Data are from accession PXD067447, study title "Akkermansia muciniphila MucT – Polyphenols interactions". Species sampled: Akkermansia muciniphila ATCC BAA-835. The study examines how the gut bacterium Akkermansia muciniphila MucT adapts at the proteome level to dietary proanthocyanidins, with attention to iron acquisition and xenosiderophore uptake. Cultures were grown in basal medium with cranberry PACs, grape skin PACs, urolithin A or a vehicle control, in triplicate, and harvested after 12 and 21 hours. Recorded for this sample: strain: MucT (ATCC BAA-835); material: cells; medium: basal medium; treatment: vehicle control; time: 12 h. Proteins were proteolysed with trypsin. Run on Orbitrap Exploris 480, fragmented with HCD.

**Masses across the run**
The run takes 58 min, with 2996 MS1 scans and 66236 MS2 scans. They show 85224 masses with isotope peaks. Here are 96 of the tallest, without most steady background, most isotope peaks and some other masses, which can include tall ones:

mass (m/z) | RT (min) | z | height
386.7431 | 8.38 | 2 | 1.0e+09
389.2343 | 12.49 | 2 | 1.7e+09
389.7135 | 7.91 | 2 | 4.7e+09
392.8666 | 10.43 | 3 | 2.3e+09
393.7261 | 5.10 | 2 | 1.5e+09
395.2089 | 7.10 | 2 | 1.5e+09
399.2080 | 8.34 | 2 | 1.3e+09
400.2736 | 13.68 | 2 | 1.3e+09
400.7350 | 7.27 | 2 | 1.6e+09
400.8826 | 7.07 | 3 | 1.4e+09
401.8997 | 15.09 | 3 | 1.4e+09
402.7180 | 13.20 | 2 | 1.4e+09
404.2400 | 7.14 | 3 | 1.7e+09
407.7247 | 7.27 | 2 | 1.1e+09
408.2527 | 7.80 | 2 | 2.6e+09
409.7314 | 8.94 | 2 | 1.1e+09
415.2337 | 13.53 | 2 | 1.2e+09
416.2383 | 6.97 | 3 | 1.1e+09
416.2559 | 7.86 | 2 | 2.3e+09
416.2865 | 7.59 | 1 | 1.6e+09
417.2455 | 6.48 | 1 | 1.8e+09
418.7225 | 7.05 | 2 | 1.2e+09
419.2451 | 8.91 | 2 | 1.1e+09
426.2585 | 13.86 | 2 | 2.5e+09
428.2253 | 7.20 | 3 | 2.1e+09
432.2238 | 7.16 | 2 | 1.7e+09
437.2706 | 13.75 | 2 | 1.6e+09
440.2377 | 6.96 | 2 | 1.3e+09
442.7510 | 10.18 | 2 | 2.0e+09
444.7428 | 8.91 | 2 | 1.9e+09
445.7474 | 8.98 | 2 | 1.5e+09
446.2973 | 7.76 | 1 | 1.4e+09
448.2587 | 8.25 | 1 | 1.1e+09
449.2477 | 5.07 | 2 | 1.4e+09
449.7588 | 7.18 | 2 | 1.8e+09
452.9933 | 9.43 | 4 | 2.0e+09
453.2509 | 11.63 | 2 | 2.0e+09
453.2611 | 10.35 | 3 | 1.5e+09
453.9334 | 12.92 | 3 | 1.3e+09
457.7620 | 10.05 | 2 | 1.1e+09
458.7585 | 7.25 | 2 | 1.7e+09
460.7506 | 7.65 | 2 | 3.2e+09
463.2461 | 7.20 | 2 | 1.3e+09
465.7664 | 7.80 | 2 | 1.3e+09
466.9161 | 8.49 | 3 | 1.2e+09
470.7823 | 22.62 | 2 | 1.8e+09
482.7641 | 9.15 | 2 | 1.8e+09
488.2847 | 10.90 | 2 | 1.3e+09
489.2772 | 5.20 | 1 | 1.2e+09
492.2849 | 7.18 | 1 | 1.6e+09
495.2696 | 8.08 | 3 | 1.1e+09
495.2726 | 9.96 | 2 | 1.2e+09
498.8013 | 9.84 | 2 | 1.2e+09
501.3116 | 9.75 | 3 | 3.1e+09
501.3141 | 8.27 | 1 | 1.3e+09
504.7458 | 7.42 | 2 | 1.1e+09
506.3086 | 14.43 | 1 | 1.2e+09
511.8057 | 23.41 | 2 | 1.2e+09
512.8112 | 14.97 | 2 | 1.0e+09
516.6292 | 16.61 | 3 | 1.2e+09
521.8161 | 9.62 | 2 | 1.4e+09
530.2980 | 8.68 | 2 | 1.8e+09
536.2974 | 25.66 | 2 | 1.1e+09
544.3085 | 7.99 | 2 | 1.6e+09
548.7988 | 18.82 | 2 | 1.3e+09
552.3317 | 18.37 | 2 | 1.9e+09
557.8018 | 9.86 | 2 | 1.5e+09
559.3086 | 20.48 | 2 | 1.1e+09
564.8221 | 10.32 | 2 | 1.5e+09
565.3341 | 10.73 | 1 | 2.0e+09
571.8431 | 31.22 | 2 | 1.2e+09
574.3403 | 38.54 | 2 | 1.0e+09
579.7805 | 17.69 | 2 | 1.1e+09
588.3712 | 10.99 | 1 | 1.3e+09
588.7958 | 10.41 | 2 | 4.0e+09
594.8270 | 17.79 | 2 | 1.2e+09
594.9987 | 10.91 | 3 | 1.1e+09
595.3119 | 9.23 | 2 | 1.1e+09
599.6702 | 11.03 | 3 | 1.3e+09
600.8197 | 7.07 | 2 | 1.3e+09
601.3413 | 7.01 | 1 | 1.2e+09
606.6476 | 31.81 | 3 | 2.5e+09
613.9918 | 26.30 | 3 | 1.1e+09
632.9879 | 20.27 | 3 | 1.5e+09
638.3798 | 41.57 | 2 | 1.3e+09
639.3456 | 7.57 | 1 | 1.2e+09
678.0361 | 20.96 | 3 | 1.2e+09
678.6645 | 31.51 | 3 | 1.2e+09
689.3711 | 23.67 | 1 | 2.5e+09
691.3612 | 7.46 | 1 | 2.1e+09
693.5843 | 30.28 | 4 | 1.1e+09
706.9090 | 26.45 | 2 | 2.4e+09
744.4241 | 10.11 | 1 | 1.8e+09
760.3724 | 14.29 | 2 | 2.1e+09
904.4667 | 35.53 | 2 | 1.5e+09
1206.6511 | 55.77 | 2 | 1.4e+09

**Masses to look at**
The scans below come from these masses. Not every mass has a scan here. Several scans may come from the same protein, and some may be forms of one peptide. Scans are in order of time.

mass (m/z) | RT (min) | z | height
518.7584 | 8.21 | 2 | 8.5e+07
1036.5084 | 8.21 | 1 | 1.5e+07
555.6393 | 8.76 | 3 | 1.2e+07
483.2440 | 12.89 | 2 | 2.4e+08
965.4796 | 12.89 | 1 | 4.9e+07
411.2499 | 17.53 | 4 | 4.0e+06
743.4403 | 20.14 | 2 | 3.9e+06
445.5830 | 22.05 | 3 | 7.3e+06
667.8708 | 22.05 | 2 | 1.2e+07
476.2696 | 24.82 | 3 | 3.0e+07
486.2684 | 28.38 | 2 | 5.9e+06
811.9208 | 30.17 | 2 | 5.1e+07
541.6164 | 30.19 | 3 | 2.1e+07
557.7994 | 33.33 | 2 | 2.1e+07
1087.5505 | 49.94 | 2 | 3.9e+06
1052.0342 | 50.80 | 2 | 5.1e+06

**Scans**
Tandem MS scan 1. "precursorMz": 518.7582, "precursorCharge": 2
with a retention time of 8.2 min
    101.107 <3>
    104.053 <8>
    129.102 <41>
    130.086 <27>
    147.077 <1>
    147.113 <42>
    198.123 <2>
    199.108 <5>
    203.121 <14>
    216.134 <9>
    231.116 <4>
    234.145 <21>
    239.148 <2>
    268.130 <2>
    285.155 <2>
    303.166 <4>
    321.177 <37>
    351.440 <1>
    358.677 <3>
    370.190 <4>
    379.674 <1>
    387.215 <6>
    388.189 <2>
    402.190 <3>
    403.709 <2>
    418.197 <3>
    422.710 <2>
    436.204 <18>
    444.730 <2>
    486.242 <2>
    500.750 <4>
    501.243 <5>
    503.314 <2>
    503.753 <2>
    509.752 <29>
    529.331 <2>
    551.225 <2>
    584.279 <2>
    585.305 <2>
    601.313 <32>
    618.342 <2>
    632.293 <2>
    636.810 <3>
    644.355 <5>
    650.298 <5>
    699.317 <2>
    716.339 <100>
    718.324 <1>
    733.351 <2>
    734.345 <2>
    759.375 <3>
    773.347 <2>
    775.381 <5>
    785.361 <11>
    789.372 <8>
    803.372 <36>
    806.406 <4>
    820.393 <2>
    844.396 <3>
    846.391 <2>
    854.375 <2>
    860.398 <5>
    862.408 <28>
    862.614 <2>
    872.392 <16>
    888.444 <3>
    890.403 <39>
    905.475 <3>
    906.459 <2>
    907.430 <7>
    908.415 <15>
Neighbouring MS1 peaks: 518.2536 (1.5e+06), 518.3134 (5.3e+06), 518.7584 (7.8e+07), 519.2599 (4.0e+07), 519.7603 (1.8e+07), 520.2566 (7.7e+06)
Fragment ions:
  147.11 y1 +K
  234.15 y2 +S
  321.18 y3 +S
  436.20 y4 +D
  650.30 y6 +VD
  806.41 y7 +R
  905.48 y8 +V
  231.12 b2 +MV
  387.22 b3 +R
  601.31 b5 +VD
  716.34 b6 +D
  358.68 b6 2+
  803.37 b7 +S
  402.19 b7 2+
  890.40 b8 +S
  129.10 y1-H2O
  130.09 y1-NH3
  216.13 y2-H2O
  303.17 y3-H2O
  418.20 y4-H2O
  632.29 y6-H2O
  789.37 y7-NH3
  888.44 y8-NH3
  444.73 y8-NH3 2+
  370.19 b3-NH3
  699.32 b6-NH3
  785.36 b7-H2O
  872.39 b8-H2O
  203.12 a2
  775.38 a7
  862.41 a8
  509.75 parent-H2O 2+
  101.11 imm K
  104.05 imm M
First choice: MVRVDDSSK (99%)
Protein: Verru_Chthon cassette protein A (Amuc_0172, B2ULX2)

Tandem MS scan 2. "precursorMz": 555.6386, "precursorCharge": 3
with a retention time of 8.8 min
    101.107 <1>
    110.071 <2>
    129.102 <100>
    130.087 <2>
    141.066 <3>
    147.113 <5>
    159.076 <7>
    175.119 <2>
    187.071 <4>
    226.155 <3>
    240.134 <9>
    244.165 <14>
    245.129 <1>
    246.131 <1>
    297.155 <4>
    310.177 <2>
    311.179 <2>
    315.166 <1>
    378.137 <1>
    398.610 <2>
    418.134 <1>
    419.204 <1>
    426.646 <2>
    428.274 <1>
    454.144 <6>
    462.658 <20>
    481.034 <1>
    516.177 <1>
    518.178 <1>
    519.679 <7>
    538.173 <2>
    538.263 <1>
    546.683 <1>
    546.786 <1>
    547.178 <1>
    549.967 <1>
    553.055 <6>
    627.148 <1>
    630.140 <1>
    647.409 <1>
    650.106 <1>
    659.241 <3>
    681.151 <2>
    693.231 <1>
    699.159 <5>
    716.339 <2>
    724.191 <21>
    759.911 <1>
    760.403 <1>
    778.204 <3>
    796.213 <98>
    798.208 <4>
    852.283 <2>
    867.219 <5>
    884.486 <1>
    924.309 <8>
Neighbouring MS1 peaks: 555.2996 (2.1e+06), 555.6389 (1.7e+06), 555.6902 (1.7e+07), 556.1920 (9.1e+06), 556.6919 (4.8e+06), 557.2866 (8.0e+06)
Fragment ions:
  147.11 y1 +K
  647.41 y6
  716.34 b6
  759.91 b14 2+
  129.10 y1-H2O
  130.09 y1-NH3
  549.97 parent-NH3 3+
  101.11 imm K
First choice: MVRVDDSSKTTGLKK (60%)
Protein: Verru_Chthon cassette protein A (Amuc_0172, B2ULX2), if the peptide is right

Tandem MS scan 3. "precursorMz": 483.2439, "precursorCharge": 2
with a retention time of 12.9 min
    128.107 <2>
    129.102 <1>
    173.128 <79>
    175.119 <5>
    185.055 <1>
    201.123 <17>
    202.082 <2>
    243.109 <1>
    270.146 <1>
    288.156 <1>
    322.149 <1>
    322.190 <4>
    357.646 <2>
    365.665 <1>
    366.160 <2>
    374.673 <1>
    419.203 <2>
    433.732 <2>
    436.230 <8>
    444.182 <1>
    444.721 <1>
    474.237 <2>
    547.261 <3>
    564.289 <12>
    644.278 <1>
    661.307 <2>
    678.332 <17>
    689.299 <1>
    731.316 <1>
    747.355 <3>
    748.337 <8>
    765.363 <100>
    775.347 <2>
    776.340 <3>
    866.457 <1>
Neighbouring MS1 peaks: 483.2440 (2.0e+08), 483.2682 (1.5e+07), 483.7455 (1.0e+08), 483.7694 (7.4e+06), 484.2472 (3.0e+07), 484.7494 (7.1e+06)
Fragment ions:
  175.12 y1 +R
  322.19 y2 +F
  436.23 y3 +N
  564.29 y4 +Q
  678.33 y5 +N
  765.36 y6 +S
  201.12 b2 +SL
  288.16 b3 +S
  419.20 y3-NH3
  547.26 y4-NH3
  661.31 y5-NH3
  747.36 y6-H2O
  748.34 y6-NH3
  374.67 y6-NH3 2+
  270.15 b3-H2O
  173.13 a2
  474.24 parent-H2O 2+
  202.08 int SN
  243.11 int NQ
  444.18 int SNQN
First choice: SLSNQNFR (99%)
Protein: Verru_Chthon cassette protein A (Amuc_0172, B2ULX2)

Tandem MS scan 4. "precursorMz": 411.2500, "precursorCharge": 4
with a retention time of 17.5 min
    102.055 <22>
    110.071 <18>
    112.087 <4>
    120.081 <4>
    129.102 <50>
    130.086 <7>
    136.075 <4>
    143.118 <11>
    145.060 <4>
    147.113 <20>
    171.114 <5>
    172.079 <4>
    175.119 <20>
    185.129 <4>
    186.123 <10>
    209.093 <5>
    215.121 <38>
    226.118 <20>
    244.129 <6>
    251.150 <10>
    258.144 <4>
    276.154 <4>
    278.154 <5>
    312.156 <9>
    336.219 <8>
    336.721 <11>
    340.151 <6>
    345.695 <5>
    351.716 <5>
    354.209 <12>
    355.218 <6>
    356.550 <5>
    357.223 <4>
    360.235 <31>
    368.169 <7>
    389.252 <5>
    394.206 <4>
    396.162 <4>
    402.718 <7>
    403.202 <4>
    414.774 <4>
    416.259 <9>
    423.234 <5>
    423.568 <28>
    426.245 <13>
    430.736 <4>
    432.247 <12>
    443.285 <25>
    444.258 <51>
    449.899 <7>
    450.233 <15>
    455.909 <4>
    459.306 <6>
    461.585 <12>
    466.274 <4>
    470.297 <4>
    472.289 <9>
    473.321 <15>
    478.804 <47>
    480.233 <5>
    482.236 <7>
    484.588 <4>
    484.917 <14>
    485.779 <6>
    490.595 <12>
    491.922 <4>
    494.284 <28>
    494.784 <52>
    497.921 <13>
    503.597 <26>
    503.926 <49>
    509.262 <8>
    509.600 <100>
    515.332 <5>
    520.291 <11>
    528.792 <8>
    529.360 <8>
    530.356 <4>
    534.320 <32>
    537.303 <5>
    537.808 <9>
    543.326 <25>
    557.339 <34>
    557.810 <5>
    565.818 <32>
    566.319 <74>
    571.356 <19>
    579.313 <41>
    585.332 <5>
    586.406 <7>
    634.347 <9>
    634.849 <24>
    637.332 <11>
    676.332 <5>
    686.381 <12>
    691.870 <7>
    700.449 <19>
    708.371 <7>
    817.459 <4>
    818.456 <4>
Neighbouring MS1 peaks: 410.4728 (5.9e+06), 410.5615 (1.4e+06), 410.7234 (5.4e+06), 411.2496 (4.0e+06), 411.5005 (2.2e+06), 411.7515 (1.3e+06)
Fragment ions:
  175.12 y1 +R
  360.24 y3 +GK
  473.32 y4 +L
  586.41 y5 +L
  700.45 y6 +N
  414.77 y7 2+ +K
  443.29 y8 2+ +G
  478.80 y9 2+ +A
  543.33 y10 2+ +E
  357.22 b3 +RLS
  444.26 b4 +S
  557.34 b5 +L
  686.38 b6 +E
  528.79 b10 2+
  585.33 b11 2+ +L
  470.30 y9-NH3 2+
  534.32 y10-H2O 2+
  426.25 b4-H2O
  416.26 a4
  102.06 imm E
  112.09 imm R-NH3
First choice: RLSSLEAGKNLLGKR (99%)
Protein: Verru_Chthon cassette protein A (Amuc_0172, B2ULX2)

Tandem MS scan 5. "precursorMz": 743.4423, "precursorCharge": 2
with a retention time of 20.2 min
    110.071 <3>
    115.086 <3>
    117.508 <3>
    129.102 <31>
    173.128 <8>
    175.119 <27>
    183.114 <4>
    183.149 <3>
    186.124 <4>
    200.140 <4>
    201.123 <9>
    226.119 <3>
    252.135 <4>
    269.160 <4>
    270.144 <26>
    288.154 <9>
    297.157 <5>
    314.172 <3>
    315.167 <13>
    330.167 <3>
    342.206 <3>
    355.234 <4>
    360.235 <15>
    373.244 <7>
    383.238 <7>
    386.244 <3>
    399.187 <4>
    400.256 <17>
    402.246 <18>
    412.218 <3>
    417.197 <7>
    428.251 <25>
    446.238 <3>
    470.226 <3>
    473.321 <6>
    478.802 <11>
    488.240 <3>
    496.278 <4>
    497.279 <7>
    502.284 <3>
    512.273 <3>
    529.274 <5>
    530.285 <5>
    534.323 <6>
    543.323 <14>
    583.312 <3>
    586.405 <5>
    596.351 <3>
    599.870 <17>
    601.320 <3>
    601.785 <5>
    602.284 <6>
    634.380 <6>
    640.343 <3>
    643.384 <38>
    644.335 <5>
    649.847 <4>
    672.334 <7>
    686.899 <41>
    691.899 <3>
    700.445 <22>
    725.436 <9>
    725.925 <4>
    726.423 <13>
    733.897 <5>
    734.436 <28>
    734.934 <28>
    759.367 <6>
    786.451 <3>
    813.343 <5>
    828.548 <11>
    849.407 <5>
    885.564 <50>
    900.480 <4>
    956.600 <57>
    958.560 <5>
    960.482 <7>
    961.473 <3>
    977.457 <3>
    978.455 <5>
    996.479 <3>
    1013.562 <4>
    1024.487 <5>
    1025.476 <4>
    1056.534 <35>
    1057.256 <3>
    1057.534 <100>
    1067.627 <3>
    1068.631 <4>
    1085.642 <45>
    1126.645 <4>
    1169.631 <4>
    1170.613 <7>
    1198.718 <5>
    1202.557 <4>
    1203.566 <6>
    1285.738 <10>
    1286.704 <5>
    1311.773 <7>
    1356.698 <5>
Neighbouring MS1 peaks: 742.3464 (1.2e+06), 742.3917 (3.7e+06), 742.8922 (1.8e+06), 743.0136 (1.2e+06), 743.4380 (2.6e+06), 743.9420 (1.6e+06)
Relative to scan 4, the neutral mass is about 156.10 Da lighter. Shared peaks include that scan's y1, y3, y4, y5, y6, y9 2+ and y10 2+. Moved by the same mass: scan 4's b3 to 201.12 (b2 here), b4 to 288.15 (b3 here), b6 to 530.29 (b5 here).
Fragment ions:
  175.12 y1 +R
  360.24 y3 +GK
  473.32 y4 +L
  586.41 y5 +L
  700.45 y6 +N
  828.55 y7 +K
  885.56 y8 +G
  956.60 y9 +A
  478.80 y9 2+
  1085.64 y10 +E
  543.32 y10 2+
  1198.72 y11 +L
  599.87 y11 2+
  643.38 y12 2+ +S
  686.90 y13 2+ +S
  201.12 b2 +LS
  288.15 b3 +S
  530.29 b5 +LE
  601.32 b6 +A
  900.48 b9 +GKN
  1013.56 b10 +L
  1126.65 b11 +L
  1311.77 b13 +GK
  1067.63 y10-H2O
  534.32 y10-H2O 2+
  634.38 y12-H2O 2+
  183.11 b2-H2O
  270.14 b3-H2O
  512.27 b5-H2O
  583.31 b6-H2O
  173.13 a2
  502.28 a5
  734.44 parent-H2O 2+
  734.93 parent-NH3 2+
  186.12 int GK
  314.17 int LEA
  330.17 int SLE
  417.20 int SSLE
First choice: LSSLEAGKNLLGKR (99%)
Protein: Verru_Chthon cassette protein A (Amuc_0172, B2ULX2)
Apparently also in the isolation window: KADIPSLSPEEAAR (2+), giving b2 200.14, b3 315.17, b4 428.25, y4 446.24, y6 672.33, y7 759.37, y10 1056.53

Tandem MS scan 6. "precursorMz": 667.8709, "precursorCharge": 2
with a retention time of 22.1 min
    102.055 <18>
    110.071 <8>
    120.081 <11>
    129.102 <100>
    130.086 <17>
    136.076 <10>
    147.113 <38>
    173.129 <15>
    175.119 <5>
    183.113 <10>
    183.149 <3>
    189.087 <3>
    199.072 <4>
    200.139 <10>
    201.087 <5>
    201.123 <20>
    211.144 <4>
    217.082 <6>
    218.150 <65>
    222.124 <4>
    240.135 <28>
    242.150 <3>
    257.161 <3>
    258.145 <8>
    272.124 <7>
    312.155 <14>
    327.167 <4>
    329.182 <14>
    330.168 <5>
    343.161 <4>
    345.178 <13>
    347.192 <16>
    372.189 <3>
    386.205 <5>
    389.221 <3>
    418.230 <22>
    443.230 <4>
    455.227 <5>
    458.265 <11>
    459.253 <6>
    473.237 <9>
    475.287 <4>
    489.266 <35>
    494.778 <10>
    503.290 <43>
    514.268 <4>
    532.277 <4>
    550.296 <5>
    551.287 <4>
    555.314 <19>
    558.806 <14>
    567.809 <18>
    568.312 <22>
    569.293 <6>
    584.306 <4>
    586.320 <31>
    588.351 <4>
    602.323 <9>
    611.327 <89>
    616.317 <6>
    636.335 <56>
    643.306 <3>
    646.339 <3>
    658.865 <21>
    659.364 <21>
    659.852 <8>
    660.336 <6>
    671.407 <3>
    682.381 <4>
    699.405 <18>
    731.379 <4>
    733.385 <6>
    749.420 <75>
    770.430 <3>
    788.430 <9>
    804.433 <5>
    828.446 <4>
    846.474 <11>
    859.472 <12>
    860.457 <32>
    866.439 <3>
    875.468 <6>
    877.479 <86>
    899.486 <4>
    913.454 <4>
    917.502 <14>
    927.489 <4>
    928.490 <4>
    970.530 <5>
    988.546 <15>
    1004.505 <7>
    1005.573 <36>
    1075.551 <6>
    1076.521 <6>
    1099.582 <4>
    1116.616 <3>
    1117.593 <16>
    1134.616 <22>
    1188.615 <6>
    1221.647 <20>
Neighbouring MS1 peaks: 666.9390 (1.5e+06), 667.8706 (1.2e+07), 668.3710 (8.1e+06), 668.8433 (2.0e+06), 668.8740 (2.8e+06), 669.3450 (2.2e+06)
Fragment ions:
  147.11 y1 +K
  218.15 y2 +A
  347.19 y3 +E
  418.23 y4 +A
  489.27 y5 +A
  636.34 y6 +F
  749.42 y7 +L
  877.48 y8 +Q
  1005.57 y9 +K
  503.29 y9 2+
  1134.62 y10 +E
  567.81 y10 2+
  1221.65 y11 +S
  611.33 y11 2+
  201.12 b2 +IS
  330.17 b3 +E
  458.27 b4 +K
  586.32 b5 +Q
  699.41 b6 +L
  846.47 b7 +F
  917.50 b8 +A
  459.25 b8 2+
  988.55 b9 +A
  494.78 b9 2+
  1117.59 b10 +E
  1188.62 b11 +A
  129.10 y1-H2O
  130.09 y1-NH3
  200.14 y2-H2O
  329.18 y3-H2O
  859.47 y8-H2O
  860.46 y8-NH3
  558.81 y10-H2O 2+
  602.32 y11-H2O 2+
  183.11 b2-H2O
  312.16 b3-H2O
  568.31 b5-H2O
  569.29 b5-NH3
  682.38 b6-NH3
  970.53 b9-H2O
  1099.58 b10-H2O
  550.30 b10-H2O 2+
  173.13 a2
  671.41 a6
  658.87 parent-H2O 2+
  189.09 int SE-CO
  199.07 int SE-H2O
  201.09 int AE
  217.08 int SE
  240.14 int EK-H2O
  242.15 int QL
  257.16 int KQ
  258.15 int EK
  272.12 int AAE
  327.17 int SEK-H2O
  343.16 int AAEA
  345.18 int SEK
  386.21 int EKQ
  389.22 int QLF
  473.24 int SEKQ
  102.06 imm E
  120.08 imm F
  659.36 parent-H2O 2+ 13C
First choice: ISEKQLFAAEAK (99%)
Protein: Verru_Chthon cassette protein A (Amuc_0172, B2ULX2)

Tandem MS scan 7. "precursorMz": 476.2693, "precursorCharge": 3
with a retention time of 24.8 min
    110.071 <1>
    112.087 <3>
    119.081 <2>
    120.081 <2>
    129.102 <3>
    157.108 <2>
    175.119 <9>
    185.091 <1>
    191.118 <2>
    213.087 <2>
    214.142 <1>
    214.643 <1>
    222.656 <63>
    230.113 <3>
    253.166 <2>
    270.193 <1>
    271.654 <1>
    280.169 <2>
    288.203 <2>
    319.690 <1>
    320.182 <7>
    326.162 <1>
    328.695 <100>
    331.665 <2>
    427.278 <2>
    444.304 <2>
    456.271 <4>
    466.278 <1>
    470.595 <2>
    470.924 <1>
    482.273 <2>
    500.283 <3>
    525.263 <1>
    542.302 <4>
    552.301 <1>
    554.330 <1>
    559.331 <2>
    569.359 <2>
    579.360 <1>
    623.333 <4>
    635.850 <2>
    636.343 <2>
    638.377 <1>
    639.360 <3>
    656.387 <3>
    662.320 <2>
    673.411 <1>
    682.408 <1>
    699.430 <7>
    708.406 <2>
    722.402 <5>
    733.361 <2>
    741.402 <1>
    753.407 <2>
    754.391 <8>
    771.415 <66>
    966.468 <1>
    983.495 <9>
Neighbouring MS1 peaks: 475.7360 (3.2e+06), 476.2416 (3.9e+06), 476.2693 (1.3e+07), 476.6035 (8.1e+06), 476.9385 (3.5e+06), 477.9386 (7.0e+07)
Fragment ions:
  175.12 y1 +R
  444.30 y3 +LR
  222.66 y3 2+
  559.33 y4 +D
  280.17 y4 2+
  635.85 y10 2+
  456.27 b3 +RWL
  569.36 b4 +I
  656.39 b5 +S
  328.70 b5 2+
  771.42 b6 +D
  983.50 b8 +PD
  157.11 y1-H2O
  427.28 y3-NH3
  214.14 y3-NH3 2+
  542.30 y4-NH3
  271.65 y4-NH3 2+
  326.16 b2-NH3
  638.38 b5-H2O
  639.36 b5-NH3
  319.69 b5-H2O 2+
  320.18 b5-NH3 2+
  753.41 b6-H2O
  754.39 b6-NH3
  966.47 b8-NH3
  470.60 parent-NH3 3+
  185.09 int DP-CO
  213.09 int DP
  270.19 int LR
  482.27 int PDLR
  500.28 int WLIS
  112.09 imm R-NH3
First choice: RWLISDPDLRR (98%)
Protein: Verru_Chthon cassette protein A (Amuc_0172, B2ULX2)

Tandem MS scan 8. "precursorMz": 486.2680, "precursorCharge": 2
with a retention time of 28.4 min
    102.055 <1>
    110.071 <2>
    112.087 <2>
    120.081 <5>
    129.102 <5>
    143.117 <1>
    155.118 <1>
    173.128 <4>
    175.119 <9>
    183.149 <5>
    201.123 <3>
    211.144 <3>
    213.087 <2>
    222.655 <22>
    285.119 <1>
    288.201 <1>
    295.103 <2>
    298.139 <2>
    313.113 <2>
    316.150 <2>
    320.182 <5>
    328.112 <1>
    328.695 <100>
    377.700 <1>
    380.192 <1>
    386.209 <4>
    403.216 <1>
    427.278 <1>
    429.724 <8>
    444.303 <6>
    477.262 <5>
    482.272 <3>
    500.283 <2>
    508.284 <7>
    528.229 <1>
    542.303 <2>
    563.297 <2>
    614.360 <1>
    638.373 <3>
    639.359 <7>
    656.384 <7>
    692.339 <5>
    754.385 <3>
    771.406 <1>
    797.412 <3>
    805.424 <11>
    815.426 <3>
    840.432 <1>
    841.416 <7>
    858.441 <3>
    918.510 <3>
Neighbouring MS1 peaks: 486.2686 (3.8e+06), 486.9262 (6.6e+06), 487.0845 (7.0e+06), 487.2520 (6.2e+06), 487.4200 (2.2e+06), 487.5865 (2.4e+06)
Compared with scan 7, this peptide measures about 455.26 Da lighter. Recurring here: scan 7's y1 and y3. Moved by the same mass: scan 7's b5 to 201.12 (b2 here), b6 to 316.15 (b3 here), b8 to 528.23 (b5 here).
Fragment ions:
  175.12 y1 +R
  444.30 y3 +LR
  656.38 y5 +PD
  328.70 y5 2+
  771.41 y6 +D
  386.21 y6 2+
  858.44 y7 +S
  429.72 y7 2+
  201.12 b2 +IS
  316.15 b3 +D
  528.23 b5 +PD
  797.41 b7 +LR
  427.28 y3-NH3
  542.30 y4-NH3
  638.37 y5-H2O
  639.36 y5-NH3
  320.18 y5-NH3 2+
  754.39 y6-NH3
  377.70 y6-NH3 2+
  840.43 y7-H2O
  841.42 y7-NH3
  298.14 b3-H2O
  173.13 a2
  477.26 parent-H2O 2+
  213.09 int DP
  328.11 int DPD
  482.27 int PDLR
  112.09 imm R-NH3
First choice: ISDPDLRR (98%)
Protein: Verru_Chthon cassette protein A (Amuc_0172, B2ULX2)

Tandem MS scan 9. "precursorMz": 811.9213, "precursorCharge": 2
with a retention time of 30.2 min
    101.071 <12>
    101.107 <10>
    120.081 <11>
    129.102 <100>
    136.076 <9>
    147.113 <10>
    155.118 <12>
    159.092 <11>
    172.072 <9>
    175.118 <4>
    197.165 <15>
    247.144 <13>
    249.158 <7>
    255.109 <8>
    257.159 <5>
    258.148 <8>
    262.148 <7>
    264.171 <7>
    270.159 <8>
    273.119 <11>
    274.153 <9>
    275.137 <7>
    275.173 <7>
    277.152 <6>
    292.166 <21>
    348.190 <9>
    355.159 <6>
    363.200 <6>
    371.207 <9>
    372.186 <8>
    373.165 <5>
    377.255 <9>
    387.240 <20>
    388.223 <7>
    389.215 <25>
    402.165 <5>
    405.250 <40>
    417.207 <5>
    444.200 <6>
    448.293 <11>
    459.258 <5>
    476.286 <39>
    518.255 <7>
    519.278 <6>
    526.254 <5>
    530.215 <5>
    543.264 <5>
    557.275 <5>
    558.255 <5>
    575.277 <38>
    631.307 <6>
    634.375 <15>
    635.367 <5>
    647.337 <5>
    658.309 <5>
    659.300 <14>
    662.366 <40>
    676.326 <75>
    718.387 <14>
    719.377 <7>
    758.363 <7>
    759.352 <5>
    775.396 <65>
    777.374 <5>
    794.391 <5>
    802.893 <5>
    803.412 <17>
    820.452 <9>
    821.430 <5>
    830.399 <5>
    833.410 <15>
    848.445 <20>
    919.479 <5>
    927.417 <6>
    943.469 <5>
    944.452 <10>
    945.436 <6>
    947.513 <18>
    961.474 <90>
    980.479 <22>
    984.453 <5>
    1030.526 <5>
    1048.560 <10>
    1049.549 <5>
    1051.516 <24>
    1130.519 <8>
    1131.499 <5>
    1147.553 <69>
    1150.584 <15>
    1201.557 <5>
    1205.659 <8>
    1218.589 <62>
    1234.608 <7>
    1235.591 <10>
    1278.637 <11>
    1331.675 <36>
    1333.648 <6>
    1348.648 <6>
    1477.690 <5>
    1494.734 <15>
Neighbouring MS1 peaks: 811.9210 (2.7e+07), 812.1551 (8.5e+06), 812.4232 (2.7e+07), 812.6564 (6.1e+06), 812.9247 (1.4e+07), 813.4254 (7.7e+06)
Fragment ions:
  147.11 y1 +K
  275.17 y2 +Q
  389.22 y3 +N
  518.26 y4 +E
  575.28 y5 +G
  676.33 y6 +T
  775.40 y7 +V
  961.47 y8 +W
  1147.55 y9 +W
  1218.59 y10 +A
  1331.68 y11 +I
  1494.73 y12 +Y
  292.17 b2 +KY
  405.25 b3 +I
  476.29 b4 +A
  662.37 b5 +W
  848.45 b6 +W
  947.51 b7 +V
  1048.56 b8 +T
  129.10 y1-H2O
  257.16 y2-H2O
  372.19 y3-NH3
  558.26 y5-NH3
  658.31 y6-H2O
  659.30 y6-NH3
  758.36 y7-NH3
  943.47 y8-H2O
  944.45 y8-NH3
  1130.52 y9-NH3
  1201.56 y10-NH3
  274.15 b2-H2O
  275.14 b2-NH3
  387.24 b3-H2O
  388.22 b3-NH3
  459.26 b4-NH3
  101.11 a1
  264.17 a2
  377.26 a3
  448.29 a4
  634.38 a5
  820.45 a6
  803.41 parent-NH3 2+
  249.16 int YI-CO
  277.15 int YI
  348.19 int YIA
  371.21 int IAW
  373.17 int WW
  444.20 int AWW
  101.07 imm Q
  136.08 imm Y
  159.09 imm W
First choice: KYIAWWVTGENQK (99%)
Protein: Verru_Chthon cassette protein A (Amuc_0172, B2ULX2)
Apparently also in the isolation window: GNTFAQIKTEDKDGYNAIQVAFDAQKESR (4+), giving b2 172.07, y1 175.12, y2 262.15, b3 273.12, y6 718.39, y7 833.41, y8 980.48, y9 1051.52, y10 1150.58, y11 1278.64

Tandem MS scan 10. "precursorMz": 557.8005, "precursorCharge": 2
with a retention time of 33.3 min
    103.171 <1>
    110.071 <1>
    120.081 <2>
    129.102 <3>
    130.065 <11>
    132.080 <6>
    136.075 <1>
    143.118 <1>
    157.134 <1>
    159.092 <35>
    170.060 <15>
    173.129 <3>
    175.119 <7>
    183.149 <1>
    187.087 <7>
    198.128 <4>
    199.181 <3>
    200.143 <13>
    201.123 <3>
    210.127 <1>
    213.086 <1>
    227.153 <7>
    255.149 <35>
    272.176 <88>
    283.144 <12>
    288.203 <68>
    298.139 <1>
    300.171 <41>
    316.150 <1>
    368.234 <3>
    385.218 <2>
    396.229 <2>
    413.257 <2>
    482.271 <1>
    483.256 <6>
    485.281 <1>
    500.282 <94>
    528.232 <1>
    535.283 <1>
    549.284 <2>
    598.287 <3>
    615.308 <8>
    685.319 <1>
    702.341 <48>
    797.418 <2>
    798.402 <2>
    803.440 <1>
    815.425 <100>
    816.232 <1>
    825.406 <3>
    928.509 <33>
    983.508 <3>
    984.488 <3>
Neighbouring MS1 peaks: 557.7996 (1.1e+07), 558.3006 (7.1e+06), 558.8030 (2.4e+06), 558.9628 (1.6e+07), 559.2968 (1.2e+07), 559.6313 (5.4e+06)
Fragment ions:
  175.12 y1 +R
  288.20 y2 +L
  702.34 y6
  815.43 y7 +I
  928.51 y8 +L
  300.17 b2 +WL
  413.26 b3 +I
  500.28 b4 +S
  615.31 b5 +D
  385.22 y3-H2O
  483.26 y4-NH3
  598.29 y5-NH3
  685.32 y6-NH3
  797.42 y7-H2O
  798.40 y7-NH3
  482.27 b4-H2O
  272.18 a2
  549.28 parent-NH3 2+
  173.13 int IS-CO
  201.12 int IS
  213.09 int DP
  298.14 int ISD-H2O
  316.15 int ISD
  159.09 imm W
First choice: WLISDPDLR (99%)
Protein: Verru_Chthon cassette protein A (Amuc_0172, B2ULX2)

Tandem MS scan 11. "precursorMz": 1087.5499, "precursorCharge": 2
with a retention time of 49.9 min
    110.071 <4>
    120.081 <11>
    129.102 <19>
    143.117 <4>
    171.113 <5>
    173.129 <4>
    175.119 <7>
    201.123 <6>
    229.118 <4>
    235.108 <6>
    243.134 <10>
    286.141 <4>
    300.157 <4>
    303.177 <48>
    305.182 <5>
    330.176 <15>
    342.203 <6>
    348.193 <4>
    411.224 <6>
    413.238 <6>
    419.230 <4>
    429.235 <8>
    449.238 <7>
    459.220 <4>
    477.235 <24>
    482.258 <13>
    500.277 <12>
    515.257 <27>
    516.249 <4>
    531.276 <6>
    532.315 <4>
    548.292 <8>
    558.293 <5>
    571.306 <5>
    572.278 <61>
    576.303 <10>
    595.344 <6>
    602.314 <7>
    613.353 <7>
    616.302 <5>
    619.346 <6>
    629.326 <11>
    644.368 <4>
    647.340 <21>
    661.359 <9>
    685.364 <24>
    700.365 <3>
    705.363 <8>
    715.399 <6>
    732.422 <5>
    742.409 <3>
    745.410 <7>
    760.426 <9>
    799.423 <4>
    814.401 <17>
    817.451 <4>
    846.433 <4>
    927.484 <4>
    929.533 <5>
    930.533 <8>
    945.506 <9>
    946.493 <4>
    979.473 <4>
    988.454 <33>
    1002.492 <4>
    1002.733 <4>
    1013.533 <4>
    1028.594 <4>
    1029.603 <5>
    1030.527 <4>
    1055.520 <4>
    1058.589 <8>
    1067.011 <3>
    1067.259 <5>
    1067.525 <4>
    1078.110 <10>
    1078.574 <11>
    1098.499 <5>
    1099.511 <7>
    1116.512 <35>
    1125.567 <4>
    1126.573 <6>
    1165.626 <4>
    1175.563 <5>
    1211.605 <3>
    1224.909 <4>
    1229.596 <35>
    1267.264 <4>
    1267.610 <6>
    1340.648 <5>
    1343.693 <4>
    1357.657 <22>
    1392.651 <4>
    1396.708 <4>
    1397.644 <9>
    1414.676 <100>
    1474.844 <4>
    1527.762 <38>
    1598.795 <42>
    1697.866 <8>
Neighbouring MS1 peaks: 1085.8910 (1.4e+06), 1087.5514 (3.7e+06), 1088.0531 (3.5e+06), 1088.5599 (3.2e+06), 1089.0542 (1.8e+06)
Fragment ions:
  175.12 y1 +R
  303.18 y2 +Q
  515.26 y4 +PD
  572.28 y5 +G
  685.36 y6 +L
  814.40 y7 +E
  988.45 y8 +C(pam)
  1116.51 y9 +Q
  1229.60 y10 +L
  1357.66 y11 +Q
  1414.68 y12 +G
  1527.76 y13 +L
  1598.80 y14 +A
  1697.87 y15 +V
  235.11 b2 +FS
  348.19 b3 +L
  477.24 b4 +E
  576.30 b5 +V
  647.34 b6 +A
  760.43 b7 +L
  817.45 b8 +G
  945.51 b9 +Q
  1058.59 b10 +L
  1098.50 y9-H2O
  1397.64 y12-NH3
  459.22 b4-H2O
  558.29 b5-H2O
  629.33 b6-H2O
  742.41 b7-H2O
  449.24 a4
  619.35 a6
  143.12 int VA-CO
  171.11 int VA
  173.13 int SL-CO
  201.12 int SL
  229.12 int EV
  243.13 int LE
  300.16 int EVA
  342.20 int LEV
  413.24 int LEVA
  429.24 int SLEV
  120.08 imm F
First choice: FSLEVALGQLQC(pam)ELGPDQR (90%)
Protein: Verru_Chthon cassette protein A (Amuc_0172, B2ULX2)

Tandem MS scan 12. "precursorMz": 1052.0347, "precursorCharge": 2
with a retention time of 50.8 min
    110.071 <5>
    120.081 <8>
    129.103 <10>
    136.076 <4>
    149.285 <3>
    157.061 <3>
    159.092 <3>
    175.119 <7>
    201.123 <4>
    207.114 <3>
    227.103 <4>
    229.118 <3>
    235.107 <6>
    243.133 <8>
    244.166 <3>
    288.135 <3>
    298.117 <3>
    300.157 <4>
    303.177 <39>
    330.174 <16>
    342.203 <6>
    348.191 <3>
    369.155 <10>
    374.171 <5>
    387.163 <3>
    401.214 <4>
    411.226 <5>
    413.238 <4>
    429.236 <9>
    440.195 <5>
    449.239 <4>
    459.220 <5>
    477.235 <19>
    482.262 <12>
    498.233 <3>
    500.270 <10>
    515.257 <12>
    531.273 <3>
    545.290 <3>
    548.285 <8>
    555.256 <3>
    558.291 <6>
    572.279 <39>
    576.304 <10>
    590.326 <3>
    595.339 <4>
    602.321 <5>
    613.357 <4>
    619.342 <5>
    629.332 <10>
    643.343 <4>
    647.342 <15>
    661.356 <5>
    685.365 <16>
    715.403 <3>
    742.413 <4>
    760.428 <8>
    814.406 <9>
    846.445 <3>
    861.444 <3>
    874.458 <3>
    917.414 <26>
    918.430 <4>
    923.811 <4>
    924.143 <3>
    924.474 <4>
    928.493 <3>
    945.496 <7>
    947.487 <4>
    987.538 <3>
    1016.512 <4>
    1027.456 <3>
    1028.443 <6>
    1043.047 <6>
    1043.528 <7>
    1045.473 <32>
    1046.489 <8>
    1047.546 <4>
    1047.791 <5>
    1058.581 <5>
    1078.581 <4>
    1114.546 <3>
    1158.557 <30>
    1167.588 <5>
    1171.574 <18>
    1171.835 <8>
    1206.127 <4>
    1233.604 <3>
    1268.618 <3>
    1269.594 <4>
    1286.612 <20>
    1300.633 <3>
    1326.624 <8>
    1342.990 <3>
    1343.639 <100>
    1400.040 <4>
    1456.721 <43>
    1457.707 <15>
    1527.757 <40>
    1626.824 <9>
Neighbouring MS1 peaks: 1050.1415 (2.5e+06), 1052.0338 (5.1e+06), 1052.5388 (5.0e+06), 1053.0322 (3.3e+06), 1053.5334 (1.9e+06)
Against scan 11, the neutral mass is about 71.03 Da lighter. The peaks in common include that scan's b9, b10, y1, y2, y4, y5, y6 and y7. Moved by the same mass: that scan's y8 to 917.41, y9 to 1045.47, y10 to 1158.56, y11 to 1286.61, y12 to 1343.64.
Fragment ions:
  175.12 y1 +R
  303.18 y2 +Q
  515.26 y4 +PD
  572.28 y5 +G
  685.37 y6 +L
  814.41 y7 +E
  917.41 y8 +C
  1045.47 y9 +Q
  1158.56 y10 +L
  1286.61 y11 +Q
  1343.64 y12 +G
  1456.72 y13 +L
  1527.76 y14 +A
  1626.82 y15 +V
  235.11 b2 +FS
  348.19 b3 +L
  477.24 b4 +E
  576.30 b5 +V
  647.34 b6 +A
  760.43 b7 +L
  945.50 b9 +GQ
  1058.58 b10 +L
  498.23 y4-NH3
  555.26 y5-NH3
  1027.46 y9-H2O
  1028.44 y9-NH3
  1269.59 y11-NH3
  459.22 b4-H2O
  558.29 b5-H2O
  629.33 b6-H2O
  742.41 b7-H2O
  207.11 a2
  449.24 a4
  619.34 a6
  201.12 int SL
  229.12 int EV
  243.13 int LE
  300.16 int EVA
  342.20 int LEV
  413.24 int LEVA
  429.24 int SLEV
  120.08 imm F
First choice: FSLEVALGQLQCELGPDQR (99%)
Protein: Verru_Chthon cassette protein A (Amuc_0172, B2ULX2)

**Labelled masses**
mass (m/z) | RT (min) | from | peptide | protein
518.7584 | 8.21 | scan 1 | MVRVDDSSK | Verru_Chthon cassette protein A (B2ULX2)
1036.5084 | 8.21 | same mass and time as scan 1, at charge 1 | MVRVDDSSK | Verru_Chthon cassette protein A (B2ULX2)
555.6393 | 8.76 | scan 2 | MVRVDDSSKTTGLKK (uncertain) | Verru_Chthon cassette protein A (B2ULX2), if the peptide is right
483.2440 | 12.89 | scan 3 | SLSNQNFR | Verru_Chthon cassette protein A (B2ULX2)
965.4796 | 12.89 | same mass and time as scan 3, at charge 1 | SLSNQNFR | Verru_Chthon cassette protein A (B2ULX2)
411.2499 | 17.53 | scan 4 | RLSSLEAGKNLLGKR | Verru_Chthon cassette protein A (B2ULX2)
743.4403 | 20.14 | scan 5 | LSSLEAGKNLLGKR | Verru_Chthon cassette protein A (B2ULX2)
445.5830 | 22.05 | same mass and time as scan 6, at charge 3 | ISEKQLFAAEAK | Verru_Chthon cassette protein A (B2ULX2)
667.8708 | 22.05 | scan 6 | ISEKQLFAAEAK | Verru_Chthon cassette protein A (B2ULX2)
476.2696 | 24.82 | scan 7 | RWLISDPDLRR | Verru_Chthon cassette protein A (B2ULX2)
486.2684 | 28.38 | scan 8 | ISDPDLRR | Verru_Chthon cassette protein A (B2ULX2)
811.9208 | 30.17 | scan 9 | KYIAWWVTGENQK | Verru_Chthon cassette protein A (B2ULX2)
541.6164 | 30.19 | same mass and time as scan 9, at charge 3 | KYIAWWVTGENQK | Verru_Chthon cassette protein A (B2ULX2)
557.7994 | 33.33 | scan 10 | WLISDPDLR | Verru_Chthon cassette protein A (B2ULX2)
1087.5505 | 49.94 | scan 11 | FSLEVALGQLQC(pam)ELGPDQR | Verru_Chthon cassette protein A (B2ULX2)
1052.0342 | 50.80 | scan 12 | FSLEVALGQLQCELGPDQR | Verru_Chthon cassette protein A (B2ULX2)

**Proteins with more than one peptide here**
- Scans 1, 3, 4, 5, 6, 7, 8, 9, 10, 11 and 12: 10 peptides of Verru_Chthon cassette protein A (Amuc_0172, B2ULX2). These scans cover residues 47-58, 63-81, 136-168, 196-204 and 216-228 of its 1299 residues. Scan 2 may belong here too.